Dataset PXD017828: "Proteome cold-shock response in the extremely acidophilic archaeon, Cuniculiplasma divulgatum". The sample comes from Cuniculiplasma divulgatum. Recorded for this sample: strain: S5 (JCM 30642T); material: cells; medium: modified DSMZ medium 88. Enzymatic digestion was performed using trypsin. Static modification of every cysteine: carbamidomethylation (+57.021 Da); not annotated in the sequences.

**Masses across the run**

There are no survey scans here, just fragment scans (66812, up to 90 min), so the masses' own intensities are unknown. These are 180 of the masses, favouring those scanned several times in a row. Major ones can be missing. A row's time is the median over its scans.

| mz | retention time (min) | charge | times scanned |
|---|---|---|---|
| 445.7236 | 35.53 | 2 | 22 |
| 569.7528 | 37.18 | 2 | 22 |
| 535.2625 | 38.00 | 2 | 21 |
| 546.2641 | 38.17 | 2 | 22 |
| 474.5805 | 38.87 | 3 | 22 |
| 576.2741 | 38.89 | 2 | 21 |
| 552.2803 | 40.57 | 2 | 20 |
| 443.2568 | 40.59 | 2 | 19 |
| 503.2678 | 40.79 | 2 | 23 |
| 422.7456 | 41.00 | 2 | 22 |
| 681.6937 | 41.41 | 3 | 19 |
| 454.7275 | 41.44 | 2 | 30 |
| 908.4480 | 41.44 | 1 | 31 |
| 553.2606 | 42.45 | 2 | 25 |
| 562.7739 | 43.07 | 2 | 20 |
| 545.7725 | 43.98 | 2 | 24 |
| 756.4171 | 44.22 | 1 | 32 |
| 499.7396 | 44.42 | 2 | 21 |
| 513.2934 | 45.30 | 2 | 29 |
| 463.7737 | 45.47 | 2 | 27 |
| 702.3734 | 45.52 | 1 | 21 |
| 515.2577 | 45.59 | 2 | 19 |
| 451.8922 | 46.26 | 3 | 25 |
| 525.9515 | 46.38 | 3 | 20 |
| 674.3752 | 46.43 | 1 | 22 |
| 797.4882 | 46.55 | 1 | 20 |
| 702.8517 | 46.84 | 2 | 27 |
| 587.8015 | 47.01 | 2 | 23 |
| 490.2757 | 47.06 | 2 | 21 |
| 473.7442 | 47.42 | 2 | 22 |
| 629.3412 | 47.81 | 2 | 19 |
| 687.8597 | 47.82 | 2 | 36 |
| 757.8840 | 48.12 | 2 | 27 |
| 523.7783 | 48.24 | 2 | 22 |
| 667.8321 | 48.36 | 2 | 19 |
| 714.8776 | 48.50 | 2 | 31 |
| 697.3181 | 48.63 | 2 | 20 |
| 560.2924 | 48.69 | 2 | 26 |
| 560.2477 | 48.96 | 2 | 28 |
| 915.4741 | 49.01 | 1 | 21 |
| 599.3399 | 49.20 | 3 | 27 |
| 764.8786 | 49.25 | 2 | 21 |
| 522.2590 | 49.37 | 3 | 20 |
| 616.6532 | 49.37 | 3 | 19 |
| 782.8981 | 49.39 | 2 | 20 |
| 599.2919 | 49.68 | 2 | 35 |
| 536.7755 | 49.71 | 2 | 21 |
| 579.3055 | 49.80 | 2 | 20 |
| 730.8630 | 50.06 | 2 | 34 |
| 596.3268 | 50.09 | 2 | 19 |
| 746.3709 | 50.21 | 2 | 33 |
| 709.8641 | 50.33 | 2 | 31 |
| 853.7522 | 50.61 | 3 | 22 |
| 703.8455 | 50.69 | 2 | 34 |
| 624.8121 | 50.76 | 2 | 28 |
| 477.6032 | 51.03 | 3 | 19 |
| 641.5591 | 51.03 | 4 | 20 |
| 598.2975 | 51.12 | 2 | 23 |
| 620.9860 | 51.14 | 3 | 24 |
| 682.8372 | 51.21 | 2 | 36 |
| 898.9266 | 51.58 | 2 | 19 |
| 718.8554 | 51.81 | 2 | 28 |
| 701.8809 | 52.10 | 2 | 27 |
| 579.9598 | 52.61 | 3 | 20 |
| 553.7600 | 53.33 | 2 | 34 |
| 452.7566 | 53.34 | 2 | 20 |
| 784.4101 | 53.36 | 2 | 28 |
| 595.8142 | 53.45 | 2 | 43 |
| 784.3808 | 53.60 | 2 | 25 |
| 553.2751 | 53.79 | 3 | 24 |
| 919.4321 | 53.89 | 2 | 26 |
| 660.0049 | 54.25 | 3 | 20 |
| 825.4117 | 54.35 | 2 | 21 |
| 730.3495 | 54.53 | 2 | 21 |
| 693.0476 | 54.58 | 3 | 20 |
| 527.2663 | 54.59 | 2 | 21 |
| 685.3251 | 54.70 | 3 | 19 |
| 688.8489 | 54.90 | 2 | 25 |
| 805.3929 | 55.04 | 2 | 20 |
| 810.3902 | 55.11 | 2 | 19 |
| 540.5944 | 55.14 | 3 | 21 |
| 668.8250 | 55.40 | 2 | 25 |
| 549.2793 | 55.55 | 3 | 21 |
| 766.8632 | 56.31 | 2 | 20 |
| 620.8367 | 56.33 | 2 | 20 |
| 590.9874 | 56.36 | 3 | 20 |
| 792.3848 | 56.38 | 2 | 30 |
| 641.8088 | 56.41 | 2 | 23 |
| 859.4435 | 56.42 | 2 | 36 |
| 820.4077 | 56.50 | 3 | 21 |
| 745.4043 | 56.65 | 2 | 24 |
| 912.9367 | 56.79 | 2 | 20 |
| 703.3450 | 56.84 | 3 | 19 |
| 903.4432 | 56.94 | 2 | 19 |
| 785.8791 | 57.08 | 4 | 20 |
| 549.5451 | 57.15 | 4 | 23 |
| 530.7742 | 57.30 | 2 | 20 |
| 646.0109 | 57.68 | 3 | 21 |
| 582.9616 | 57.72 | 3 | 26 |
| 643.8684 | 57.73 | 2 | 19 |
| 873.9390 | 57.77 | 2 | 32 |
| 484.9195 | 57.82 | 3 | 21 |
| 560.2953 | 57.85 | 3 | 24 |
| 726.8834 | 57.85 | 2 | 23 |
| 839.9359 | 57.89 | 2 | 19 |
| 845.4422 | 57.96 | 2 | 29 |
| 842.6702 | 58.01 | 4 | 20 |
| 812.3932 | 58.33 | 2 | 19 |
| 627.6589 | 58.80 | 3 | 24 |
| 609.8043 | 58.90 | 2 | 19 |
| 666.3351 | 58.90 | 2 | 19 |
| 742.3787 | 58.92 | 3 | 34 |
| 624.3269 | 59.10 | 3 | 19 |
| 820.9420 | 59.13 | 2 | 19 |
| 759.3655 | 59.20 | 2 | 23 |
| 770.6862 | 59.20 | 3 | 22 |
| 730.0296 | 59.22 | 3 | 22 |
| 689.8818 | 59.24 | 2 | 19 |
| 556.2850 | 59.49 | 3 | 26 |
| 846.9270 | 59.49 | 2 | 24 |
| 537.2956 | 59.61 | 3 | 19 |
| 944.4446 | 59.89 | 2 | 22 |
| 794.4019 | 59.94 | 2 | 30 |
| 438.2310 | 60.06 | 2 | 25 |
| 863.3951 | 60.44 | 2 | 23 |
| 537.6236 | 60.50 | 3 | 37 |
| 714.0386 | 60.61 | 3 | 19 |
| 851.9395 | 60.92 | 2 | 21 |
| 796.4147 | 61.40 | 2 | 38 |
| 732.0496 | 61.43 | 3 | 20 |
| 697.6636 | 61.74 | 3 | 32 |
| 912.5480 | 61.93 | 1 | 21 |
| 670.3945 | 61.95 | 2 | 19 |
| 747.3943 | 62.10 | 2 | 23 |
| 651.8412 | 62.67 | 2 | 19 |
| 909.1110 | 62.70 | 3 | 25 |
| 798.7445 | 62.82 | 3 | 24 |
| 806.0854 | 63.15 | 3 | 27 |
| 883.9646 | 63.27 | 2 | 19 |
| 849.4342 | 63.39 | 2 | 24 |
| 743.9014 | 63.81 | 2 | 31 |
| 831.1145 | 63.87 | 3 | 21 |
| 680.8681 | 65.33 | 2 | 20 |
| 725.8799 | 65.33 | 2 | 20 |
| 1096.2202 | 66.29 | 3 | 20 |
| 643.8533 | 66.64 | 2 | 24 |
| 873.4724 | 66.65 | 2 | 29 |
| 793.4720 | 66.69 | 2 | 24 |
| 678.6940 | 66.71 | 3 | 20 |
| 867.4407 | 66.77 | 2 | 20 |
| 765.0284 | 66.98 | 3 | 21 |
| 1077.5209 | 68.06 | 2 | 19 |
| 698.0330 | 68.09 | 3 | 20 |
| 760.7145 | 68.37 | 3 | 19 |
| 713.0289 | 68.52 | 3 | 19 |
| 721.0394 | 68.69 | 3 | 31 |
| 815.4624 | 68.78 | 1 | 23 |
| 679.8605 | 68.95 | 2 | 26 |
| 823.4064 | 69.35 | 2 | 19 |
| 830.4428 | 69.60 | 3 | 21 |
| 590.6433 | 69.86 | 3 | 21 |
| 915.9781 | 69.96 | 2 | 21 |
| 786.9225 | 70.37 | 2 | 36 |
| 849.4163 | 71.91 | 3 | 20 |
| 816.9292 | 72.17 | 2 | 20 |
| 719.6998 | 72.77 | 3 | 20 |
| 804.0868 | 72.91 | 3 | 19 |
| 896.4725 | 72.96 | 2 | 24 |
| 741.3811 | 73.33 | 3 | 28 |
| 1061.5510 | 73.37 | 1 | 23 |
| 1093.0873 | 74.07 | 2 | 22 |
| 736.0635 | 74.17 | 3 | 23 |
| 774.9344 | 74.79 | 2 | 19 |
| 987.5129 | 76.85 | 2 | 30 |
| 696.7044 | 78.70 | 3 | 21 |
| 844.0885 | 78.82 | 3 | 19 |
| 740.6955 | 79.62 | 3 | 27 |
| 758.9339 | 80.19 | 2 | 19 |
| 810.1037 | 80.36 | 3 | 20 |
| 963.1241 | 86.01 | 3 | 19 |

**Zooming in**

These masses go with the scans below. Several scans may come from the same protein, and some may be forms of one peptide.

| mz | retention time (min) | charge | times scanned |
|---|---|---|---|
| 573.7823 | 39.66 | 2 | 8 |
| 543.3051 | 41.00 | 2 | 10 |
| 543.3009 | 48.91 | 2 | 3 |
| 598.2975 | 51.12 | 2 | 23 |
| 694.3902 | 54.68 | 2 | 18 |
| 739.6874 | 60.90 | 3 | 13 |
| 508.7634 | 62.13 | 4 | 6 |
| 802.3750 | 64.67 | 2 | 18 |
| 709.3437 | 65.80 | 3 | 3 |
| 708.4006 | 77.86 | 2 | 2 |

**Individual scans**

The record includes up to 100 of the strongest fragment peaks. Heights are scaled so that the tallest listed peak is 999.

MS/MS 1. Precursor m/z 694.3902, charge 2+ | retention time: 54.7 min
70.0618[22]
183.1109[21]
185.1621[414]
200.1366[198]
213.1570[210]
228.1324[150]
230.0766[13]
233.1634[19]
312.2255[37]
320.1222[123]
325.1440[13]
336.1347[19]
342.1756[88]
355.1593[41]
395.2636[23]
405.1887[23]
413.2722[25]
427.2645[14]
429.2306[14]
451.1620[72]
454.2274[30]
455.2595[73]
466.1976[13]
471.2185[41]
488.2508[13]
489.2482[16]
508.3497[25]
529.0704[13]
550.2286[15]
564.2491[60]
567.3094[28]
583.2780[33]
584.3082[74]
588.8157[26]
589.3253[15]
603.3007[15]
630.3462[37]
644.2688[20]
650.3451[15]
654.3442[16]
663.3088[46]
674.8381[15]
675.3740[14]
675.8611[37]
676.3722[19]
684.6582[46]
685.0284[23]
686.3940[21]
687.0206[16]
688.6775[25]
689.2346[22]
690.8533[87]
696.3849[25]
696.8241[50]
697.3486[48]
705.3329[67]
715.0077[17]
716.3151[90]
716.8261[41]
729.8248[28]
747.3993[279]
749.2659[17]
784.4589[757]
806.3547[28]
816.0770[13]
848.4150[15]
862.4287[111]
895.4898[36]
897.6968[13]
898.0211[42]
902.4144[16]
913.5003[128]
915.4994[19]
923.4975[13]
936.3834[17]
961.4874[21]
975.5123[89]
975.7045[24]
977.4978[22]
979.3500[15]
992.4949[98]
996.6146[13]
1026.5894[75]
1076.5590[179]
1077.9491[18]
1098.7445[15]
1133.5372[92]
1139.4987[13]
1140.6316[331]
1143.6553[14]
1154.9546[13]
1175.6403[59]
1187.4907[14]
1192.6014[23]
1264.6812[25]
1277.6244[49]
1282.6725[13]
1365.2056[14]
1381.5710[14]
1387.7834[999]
Ranking:
  VIVTIDPSSISTR: 99%
Fragment assignments: 650.3451 (y6), 747.3993 (y7 +P), 862.4287 (y8 +D), 975.5123 (y9 +I), 488.2508 (y9²⁺), 1076.5590 (y10 +T), 1175.6403 (y11 +V), 213.1570 (b2 +VI), 312.2255 (b3 +V), 413.2722 (b4 +T), 395.2636 (b4-H2O), 508.3497 (b5-H2O), 185.1621 (a2), 1387.7834 (prec), 429.2306 (internal-VTID)

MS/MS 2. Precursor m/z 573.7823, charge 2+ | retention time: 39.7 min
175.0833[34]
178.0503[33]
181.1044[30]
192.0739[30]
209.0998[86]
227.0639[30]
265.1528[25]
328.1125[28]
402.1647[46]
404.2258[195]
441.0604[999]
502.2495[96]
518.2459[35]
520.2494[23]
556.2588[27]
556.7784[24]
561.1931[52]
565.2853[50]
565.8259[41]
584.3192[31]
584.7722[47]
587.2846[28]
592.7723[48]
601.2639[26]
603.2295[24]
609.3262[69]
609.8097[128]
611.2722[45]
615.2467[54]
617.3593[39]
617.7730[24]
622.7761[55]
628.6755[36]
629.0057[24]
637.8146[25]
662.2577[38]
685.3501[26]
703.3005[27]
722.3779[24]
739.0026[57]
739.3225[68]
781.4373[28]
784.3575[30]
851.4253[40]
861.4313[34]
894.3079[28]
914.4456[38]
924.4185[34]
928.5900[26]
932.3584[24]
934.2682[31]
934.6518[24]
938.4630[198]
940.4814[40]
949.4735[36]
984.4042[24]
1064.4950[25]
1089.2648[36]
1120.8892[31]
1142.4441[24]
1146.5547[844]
Ranking:
  AHSEIEFSAR: 90%
Fragment assignments: 722.3779 (y6), 851.4253 (y7 +E), 938.4630 (y8 +S), 209.0998 (b2 +AH), 520.2494 (b5-H2O), 1146.5547 (prec)

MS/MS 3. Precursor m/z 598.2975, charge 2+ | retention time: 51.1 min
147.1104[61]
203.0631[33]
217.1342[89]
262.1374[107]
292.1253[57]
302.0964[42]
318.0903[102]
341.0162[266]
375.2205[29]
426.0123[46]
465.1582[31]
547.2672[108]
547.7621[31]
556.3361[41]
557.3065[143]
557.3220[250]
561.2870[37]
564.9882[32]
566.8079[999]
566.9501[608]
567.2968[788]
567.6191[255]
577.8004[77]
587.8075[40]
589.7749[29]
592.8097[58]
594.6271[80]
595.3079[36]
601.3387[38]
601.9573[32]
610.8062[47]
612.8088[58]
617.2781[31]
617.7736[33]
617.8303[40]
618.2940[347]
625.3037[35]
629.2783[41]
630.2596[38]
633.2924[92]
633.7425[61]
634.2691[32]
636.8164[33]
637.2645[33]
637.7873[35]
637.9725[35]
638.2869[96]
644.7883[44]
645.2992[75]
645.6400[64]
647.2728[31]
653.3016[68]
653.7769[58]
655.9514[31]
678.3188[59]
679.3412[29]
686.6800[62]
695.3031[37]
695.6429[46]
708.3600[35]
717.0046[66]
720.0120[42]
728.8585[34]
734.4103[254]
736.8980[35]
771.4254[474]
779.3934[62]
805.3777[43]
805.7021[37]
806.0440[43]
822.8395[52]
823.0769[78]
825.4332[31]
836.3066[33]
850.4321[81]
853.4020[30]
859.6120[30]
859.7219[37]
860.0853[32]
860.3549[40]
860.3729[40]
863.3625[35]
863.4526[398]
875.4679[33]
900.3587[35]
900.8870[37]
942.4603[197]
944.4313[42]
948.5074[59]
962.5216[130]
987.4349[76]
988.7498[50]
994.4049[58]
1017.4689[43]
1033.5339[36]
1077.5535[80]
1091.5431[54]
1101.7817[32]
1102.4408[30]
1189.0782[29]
Ranking: not identified

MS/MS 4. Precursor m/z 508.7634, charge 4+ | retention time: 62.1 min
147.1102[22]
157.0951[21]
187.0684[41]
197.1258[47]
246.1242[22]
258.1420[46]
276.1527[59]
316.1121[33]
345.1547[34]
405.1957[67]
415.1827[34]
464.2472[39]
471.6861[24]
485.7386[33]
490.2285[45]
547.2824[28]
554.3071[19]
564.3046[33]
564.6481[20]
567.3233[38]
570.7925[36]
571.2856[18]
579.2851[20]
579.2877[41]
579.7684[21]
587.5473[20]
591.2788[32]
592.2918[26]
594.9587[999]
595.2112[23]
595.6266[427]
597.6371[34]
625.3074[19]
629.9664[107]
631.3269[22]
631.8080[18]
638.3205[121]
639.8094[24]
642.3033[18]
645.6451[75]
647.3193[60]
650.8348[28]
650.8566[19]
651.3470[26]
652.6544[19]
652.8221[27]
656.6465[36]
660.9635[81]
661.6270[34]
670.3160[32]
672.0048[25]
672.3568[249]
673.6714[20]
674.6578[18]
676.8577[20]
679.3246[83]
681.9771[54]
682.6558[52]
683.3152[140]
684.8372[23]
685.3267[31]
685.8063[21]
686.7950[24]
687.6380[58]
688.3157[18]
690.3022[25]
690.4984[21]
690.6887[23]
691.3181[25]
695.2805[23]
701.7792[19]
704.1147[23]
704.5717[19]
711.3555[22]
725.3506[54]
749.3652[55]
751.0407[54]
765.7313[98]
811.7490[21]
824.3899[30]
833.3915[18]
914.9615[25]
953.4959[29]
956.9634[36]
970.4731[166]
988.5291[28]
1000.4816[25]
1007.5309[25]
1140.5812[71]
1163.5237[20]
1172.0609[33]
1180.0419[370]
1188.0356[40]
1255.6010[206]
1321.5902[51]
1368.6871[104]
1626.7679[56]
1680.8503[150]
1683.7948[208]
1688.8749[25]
Ranking:
  EITFHGDLEGIIKDPYGK: 90%
Fragment assignments: 147.1102 (y1 +K), 464.2472 (y4 +PYG), 579.2851 (y5 +D), 1688.8749 (y15), 685.3267 (b6), 914.9615 (b16²⁺)

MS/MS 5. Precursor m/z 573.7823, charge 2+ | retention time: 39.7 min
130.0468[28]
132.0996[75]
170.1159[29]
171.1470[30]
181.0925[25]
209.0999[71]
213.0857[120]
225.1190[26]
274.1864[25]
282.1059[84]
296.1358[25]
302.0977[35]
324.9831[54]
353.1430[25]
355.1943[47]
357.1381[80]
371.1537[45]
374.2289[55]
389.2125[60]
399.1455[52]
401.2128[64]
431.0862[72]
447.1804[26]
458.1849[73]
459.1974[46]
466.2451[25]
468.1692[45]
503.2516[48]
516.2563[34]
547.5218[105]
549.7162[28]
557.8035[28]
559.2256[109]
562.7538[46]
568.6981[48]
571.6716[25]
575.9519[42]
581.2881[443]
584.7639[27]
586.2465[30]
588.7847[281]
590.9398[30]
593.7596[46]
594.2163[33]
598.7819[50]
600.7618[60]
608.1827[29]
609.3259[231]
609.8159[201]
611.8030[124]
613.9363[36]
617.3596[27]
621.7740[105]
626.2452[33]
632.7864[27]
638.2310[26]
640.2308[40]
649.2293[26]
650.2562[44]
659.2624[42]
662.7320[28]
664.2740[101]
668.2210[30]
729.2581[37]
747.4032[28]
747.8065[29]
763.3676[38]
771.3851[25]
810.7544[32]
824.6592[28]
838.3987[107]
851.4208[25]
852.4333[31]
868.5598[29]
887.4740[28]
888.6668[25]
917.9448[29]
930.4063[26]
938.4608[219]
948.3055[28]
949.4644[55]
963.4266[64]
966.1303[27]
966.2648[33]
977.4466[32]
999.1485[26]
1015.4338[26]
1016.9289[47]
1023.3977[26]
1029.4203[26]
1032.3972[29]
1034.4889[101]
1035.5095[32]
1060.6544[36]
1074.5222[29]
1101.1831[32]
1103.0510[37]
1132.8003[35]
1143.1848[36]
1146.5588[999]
The same precursor as scan 2 and at about the same time. Shared peaks include that scan's b2, y7 and y8.
Ranking:
  AHSEIEFSAR: 60%
Fragment assignments: 851.4208 (y7), 938.4608 (y8 +S), 209.0999 (b2 +AH), 296.1358 (b3 +S), 1146.5588 (prec)

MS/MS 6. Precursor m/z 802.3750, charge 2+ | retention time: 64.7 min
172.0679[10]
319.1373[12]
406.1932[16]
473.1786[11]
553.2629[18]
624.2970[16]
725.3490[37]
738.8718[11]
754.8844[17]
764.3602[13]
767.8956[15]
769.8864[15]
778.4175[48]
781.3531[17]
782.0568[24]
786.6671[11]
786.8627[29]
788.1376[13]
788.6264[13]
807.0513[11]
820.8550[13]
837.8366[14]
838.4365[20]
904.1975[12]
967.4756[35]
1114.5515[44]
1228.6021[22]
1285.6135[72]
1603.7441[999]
Ranking:
  GNFGNFEITAFGSDK: 99%
Fragment assignments: 406.1932 (y4), 553.2629 (y5 +F), 624.2970 (y6 +A), 725.3490 (y7 +T), 838.4365 (y8 +I), 967.4756 (y9 +E), 1114.5515 (y10 +F), 1228.6021 (y11 +N), 1285.6135 (y12 +G), 319.1373 (b3 +GNF), 473.1786 (b5-NH3), 1603.7441 (prec)

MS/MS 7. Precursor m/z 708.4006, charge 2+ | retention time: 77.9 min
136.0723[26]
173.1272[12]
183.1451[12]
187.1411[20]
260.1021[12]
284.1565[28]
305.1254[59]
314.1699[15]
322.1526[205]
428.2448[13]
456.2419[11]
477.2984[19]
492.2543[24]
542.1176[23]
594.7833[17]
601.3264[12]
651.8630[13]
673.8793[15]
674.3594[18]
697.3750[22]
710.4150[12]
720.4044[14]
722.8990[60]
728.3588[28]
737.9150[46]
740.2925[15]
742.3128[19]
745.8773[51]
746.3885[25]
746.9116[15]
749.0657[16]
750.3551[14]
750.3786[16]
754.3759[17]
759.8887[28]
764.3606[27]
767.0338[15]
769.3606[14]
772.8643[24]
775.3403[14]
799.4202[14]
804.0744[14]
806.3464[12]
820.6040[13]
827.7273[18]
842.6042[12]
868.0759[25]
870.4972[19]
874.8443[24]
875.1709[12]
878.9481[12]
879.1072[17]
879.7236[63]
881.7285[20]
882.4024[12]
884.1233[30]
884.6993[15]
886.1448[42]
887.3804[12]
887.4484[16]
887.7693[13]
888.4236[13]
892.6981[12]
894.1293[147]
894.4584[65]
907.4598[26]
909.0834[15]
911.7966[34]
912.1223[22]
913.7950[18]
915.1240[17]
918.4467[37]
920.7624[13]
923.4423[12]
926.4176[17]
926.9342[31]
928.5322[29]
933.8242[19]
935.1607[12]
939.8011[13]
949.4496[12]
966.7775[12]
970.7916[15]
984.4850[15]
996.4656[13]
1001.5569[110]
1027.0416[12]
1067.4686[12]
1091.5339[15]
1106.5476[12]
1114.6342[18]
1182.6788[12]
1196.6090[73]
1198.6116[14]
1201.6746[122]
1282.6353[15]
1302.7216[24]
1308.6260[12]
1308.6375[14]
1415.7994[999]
Ranking:
  ITSLGDDLIDILK: 90%
Fragment assignments: 1001.5569 (y9), 1114.6342 (y10 +L), 1201.6746 (y11 +S), 1302.7216 (y12 +T), 651.8630 (y12²⁺), 1415.7994 (prec)

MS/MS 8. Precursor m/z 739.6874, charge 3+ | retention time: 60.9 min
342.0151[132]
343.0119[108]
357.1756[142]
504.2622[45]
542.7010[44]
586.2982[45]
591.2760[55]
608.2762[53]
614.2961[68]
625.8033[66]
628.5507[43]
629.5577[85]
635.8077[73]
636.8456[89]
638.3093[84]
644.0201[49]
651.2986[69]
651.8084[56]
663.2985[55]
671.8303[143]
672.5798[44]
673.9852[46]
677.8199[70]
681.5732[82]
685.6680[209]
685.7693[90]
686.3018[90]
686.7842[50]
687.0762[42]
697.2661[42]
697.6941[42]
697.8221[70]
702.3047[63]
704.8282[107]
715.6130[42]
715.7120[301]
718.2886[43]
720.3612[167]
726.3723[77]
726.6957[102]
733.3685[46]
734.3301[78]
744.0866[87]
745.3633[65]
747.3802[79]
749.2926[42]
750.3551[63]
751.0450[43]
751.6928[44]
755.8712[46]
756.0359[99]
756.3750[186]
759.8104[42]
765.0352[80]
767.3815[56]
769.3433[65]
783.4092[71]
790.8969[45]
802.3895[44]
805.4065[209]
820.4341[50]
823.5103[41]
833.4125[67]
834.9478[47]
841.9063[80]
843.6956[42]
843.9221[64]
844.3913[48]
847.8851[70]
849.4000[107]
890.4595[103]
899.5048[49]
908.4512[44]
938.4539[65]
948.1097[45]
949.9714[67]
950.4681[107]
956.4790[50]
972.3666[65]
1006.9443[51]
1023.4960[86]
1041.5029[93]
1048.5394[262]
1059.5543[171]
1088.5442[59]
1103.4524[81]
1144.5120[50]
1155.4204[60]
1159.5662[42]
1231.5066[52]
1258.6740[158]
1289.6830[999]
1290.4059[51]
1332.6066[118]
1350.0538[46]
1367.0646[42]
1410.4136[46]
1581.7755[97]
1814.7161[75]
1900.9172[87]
Ranking:
  GNFGNFEITAFGSDKTPESAK: 60%
Fragment assignments: 726.3723 (y14²⁺), 790.8969 (y15²⁺ +E), 949.9714 (y18²⁺ +GNF), 1023.4960 (y19²⁺ +F), 749.2926 (b7-NH3), 950.4681 (y18²⁺ isotope)

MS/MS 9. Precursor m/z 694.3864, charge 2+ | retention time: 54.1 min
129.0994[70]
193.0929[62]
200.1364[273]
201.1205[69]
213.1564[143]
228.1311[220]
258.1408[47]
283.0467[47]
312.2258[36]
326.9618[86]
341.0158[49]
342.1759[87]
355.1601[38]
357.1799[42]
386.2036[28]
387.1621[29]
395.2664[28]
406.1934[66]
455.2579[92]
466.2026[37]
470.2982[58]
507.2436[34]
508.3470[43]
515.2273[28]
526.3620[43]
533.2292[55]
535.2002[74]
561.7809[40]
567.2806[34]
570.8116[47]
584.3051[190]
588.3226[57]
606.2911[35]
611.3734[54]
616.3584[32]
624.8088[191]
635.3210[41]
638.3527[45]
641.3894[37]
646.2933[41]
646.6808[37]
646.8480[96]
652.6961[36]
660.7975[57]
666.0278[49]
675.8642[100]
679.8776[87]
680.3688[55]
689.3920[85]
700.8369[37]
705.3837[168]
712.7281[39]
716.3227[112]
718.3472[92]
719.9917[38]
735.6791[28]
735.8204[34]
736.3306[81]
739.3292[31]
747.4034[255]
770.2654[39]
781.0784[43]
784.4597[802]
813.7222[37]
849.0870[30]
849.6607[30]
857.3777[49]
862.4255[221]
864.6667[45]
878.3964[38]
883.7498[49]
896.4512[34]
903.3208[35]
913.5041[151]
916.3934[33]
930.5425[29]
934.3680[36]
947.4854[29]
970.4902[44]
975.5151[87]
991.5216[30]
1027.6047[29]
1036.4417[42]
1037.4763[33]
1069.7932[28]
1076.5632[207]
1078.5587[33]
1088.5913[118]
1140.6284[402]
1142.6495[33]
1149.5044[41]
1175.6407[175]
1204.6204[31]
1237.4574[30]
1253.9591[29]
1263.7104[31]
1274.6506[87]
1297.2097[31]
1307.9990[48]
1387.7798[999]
Same precursor as scan 1. The peaks in common include scan 1's b2, b3, y7, y8, y9, y10 and y11.
Ranking:
  VIVTIDPSSISTR: 90%
Fragment assignments: 747.4034 (y7), 862.4255 (y8 +D), 975.5151 (y9 +I), 1076.5632 (y10 +T), 1175.6407 (y11 +V), 588.3226 (y11²⁺), 213.1564 (b2 +VI), 312.2258 (b3 +V), 526.3620 (b5 +TI), 641.3894 (b6 +D), 395.2664 (b4-H2O), 508.3470 (b5-H2O), 1387.7798 (prec)

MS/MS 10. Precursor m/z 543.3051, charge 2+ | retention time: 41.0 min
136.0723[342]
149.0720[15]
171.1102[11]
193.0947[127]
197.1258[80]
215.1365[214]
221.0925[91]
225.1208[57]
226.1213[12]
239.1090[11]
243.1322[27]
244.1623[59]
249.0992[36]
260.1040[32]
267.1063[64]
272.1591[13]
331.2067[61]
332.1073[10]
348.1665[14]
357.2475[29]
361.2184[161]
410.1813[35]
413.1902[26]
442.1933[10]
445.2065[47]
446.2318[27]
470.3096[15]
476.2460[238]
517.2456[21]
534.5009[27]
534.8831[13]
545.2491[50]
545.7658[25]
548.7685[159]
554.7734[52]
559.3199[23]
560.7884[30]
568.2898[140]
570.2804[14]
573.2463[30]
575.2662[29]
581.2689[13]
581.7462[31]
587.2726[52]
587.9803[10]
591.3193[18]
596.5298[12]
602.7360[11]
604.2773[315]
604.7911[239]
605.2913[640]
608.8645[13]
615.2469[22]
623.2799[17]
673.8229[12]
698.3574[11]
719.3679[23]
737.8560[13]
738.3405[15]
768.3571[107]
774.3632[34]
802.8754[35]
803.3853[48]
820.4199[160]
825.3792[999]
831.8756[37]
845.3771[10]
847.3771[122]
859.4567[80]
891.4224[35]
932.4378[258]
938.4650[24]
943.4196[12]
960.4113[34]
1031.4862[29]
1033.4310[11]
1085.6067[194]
Ranking:
  QMIVQEIPK: 85%
Fragment assignments: 244.1623 (y2 +PK), 357.2475 (y3 +I), 260.1040 (b2 +QM), 1085.6067 (prec)

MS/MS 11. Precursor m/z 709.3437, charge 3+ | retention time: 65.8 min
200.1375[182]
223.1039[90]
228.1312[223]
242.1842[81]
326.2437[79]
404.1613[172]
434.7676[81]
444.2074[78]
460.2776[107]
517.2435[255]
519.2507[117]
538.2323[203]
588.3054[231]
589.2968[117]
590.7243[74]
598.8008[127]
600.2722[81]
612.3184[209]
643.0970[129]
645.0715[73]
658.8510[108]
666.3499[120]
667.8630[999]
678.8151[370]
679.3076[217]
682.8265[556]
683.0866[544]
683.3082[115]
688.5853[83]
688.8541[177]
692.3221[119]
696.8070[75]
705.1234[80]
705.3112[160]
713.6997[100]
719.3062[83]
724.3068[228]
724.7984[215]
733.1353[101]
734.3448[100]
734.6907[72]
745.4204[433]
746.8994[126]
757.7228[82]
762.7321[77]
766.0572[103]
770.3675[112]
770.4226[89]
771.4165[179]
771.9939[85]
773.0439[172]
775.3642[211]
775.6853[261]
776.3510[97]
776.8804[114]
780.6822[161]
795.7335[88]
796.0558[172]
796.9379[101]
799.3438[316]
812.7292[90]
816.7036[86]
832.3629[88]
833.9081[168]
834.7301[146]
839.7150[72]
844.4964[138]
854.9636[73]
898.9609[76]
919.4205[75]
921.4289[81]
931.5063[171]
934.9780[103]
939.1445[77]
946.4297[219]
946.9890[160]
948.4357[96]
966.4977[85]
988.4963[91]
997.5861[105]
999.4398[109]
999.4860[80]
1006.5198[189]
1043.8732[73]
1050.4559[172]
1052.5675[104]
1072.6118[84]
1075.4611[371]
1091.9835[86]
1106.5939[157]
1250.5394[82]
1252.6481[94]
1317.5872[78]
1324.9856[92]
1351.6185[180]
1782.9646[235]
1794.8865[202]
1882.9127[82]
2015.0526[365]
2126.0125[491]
Ranking: no reliable match

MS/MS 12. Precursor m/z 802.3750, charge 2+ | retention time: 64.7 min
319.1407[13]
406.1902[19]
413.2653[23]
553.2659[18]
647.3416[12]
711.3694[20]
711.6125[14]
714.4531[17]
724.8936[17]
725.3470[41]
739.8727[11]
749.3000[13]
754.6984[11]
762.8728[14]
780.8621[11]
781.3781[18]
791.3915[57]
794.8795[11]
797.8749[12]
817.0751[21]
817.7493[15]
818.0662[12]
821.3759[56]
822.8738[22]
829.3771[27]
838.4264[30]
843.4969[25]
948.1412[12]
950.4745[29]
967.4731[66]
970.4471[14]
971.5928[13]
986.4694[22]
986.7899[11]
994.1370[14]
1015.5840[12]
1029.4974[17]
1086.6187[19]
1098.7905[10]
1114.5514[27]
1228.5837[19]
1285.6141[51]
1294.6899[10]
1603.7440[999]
The same precursor as scan 6 and at about the same time. The peaks in common include that scan's y4, y5, y7, y8, y9, y10, y11 and y12.
Ranking:
  GNFGNFEITAFGSDK: 99%
Fragment assignments: 406.1902 (y4), 553.2659 (y5 +F), 725.3470 (y7 +TA), 838.4264 (y8 +I), 967.4731 (y9 +E), 1114.5514 (y10 +F), 1228.5837 (y11 +N), 1285.6141 (y12 +G), 319.1407 (b3 +GNF), 749.3000 (b7-NH3), 1603.7440 (prec)

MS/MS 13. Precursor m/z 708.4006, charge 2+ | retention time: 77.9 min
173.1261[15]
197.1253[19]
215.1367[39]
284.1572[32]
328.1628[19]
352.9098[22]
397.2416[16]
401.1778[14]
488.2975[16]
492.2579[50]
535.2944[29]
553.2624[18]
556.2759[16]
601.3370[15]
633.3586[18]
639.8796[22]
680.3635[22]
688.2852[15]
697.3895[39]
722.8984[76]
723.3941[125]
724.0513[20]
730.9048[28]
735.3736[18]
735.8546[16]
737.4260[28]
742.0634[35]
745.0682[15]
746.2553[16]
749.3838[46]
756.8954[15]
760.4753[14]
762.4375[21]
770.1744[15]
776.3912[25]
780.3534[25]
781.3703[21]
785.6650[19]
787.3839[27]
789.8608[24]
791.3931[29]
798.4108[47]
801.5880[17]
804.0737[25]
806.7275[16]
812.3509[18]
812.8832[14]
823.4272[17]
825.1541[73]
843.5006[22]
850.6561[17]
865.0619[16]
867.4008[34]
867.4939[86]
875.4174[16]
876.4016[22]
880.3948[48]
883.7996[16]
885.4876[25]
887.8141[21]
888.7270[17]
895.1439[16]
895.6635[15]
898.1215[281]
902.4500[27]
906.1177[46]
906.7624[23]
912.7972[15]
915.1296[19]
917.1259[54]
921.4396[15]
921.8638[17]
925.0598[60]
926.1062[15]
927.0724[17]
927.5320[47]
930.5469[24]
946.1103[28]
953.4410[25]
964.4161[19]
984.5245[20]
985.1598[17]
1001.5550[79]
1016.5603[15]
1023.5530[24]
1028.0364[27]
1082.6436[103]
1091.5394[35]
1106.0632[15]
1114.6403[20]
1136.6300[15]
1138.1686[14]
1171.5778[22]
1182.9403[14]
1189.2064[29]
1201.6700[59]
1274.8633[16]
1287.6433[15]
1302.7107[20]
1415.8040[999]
The same precursor as scan 7 and at about the same time. Shared peaks include that scan's y9, y10, y11 and y12.
Ranking:
  ITSLGDDLIDILK: 90%
Fragment assignments: 1001.5550 (y9), 1114.6403 (y10 +L), 1201.6700 (y11 +S), 601.3370 (y11²⁺), 1302.7107 (y12 +T), 215.1367 (b2 +IT), 984.5245 (y9-NH3), 197.1253 (b2-H2O), 284.1572 (b3-H2O), 397.2416 (b4-H2O), 1415.8040 (prec)

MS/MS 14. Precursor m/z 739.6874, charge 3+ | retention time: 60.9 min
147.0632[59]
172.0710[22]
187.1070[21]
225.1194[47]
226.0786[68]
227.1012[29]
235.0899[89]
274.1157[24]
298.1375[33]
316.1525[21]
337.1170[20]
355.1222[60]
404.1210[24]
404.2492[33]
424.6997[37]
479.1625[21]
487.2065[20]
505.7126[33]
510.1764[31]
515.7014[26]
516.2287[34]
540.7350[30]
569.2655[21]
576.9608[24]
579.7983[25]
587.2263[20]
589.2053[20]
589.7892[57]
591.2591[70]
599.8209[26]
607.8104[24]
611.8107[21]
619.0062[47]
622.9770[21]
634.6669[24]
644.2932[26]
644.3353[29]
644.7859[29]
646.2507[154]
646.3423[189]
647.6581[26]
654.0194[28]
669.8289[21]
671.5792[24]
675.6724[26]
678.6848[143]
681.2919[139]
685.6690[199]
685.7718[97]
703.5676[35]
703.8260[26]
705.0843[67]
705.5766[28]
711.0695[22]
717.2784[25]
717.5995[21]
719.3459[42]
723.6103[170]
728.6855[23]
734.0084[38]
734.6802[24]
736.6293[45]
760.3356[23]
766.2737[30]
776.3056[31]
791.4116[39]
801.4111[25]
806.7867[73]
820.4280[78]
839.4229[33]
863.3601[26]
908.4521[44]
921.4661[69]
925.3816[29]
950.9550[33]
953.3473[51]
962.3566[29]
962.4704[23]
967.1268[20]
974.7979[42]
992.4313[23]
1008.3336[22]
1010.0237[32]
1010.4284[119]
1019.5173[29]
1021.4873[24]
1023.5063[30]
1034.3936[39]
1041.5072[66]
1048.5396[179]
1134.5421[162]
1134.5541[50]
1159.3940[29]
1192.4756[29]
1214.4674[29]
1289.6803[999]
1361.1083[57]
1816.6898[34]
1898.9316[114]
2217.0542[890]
Ranking:
  GNFGNFEITAFGSDKTPESAK: 90%
Fragment assignments: 962.4704 (y9), 1019.5173 (y10 +G), 669.8289 (y13²⁺ +TAF), 921.4661 (y17²⁺), 1898.9316 (y18 +G), 1023.5063 (y19²⁺ +F), 172.0710 (b2 +GN), 734.0084 (prec-NH3³⁺), 2217.0542 (prec)

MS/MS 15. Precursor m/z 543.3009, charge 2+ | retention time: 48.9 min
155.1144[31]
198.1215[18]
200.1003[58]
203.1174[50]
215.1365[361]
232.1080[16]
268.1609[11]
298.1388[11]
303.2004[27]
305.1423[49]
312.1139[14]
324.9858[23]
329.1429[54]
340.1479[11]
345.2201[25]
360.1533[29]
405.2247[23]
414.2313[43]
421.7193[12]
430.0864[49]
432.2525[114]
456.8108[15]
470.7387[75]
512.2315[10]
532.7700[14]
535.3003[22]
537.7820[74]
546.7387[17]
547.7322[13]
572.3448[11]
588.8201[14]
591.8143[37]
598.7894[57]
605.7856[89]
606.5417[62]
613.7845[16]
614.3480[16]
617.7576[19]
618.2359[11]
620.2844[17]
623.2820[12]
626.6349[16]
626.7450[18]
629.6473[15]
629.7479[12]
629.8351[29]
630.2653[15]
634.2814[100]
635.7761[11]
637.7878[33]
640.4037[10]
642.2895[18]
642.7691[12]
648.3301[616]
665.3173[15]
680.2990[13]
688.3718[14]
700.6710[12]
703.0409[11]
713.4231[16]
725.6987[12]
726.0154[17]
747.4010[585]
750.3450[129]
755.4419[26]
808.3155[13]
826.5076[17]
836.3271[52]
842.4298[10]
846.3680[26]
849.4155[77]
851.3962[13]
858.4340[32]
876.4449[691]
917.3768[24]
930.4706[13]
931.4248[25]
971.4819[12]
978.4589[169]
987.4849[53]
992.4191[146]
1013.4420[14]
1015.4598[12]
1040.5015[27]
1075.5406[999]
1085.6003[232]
Ranking:
  QMIVQEIPK: 90%
Fragment assignments: 614.3480 (y5), 713.4231 (y6 +V), 826.5076 (y7 +I), 842.4298 (b7), 232.1080 (a2), 1085.6003 (prec)

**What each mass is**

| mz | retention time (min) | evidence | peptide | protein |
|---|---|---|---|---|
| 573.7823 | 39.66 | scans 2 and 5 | AHSEIEFSAR | Lipid/polyisoprenoid-binding YceI-like domain-containing protein (A0A1N5WIB6) |
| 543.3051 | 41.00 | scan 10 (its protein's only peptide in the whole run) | QMIVQEIPK | Asparagine synthetase A (A0A1N5VKA4) (rests on one peptide) |
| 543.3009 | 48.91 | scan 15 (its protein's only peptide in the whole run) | QMIVQEIPK | Asparagine synthetase A (A0A1N5VKA4) (rests on one peptide) |
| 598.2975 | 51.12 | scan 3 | unknown | - |
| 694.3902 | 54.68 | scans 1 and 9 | VIVTIDPSSISTR | Lipid/polyisoprenoid-binding YceI-like domain-containing protein (A0A1N5WIB6) |
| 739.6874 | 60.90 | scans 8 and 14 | GNFGNFEITAFGSDKTPESAK | Lipid/polyisoprenoid-binding YceI-like domain-containing protein (A0A1N5WIB6) |
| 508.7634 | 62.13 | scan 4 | EITFHGDLEGIIKDPYGK | Lipid/polyisoprenoid-binding YceI-like domain-containing protein (A0A1N5WIB6) |
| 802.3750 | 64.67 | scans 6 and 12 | GNFGNFEITAFGSDK | Lipid/polyisoprenoid-binding YceI-like domain-containing protein (A0A1N5WIB6) |
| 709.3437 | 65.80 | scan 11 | unknown | - |
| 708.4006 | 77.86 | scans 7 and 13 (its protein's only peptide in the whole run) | ITSLGDDLIDILK | VapC toxin (A0A1R4A755) (rests on one peptide) |

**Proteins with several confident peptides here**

- Scans 1, 2, 4, 6, 9, 12 and 14: 5 peptides of Lipid/polyisoprenoid-binding YceI-like domain-containing protein (CPM_1790, A0A1N5WIB6). These scans cover residues 14-23, 32-65 and 116-133 of its 180 residues. Scans 5 and 8 may belong here too.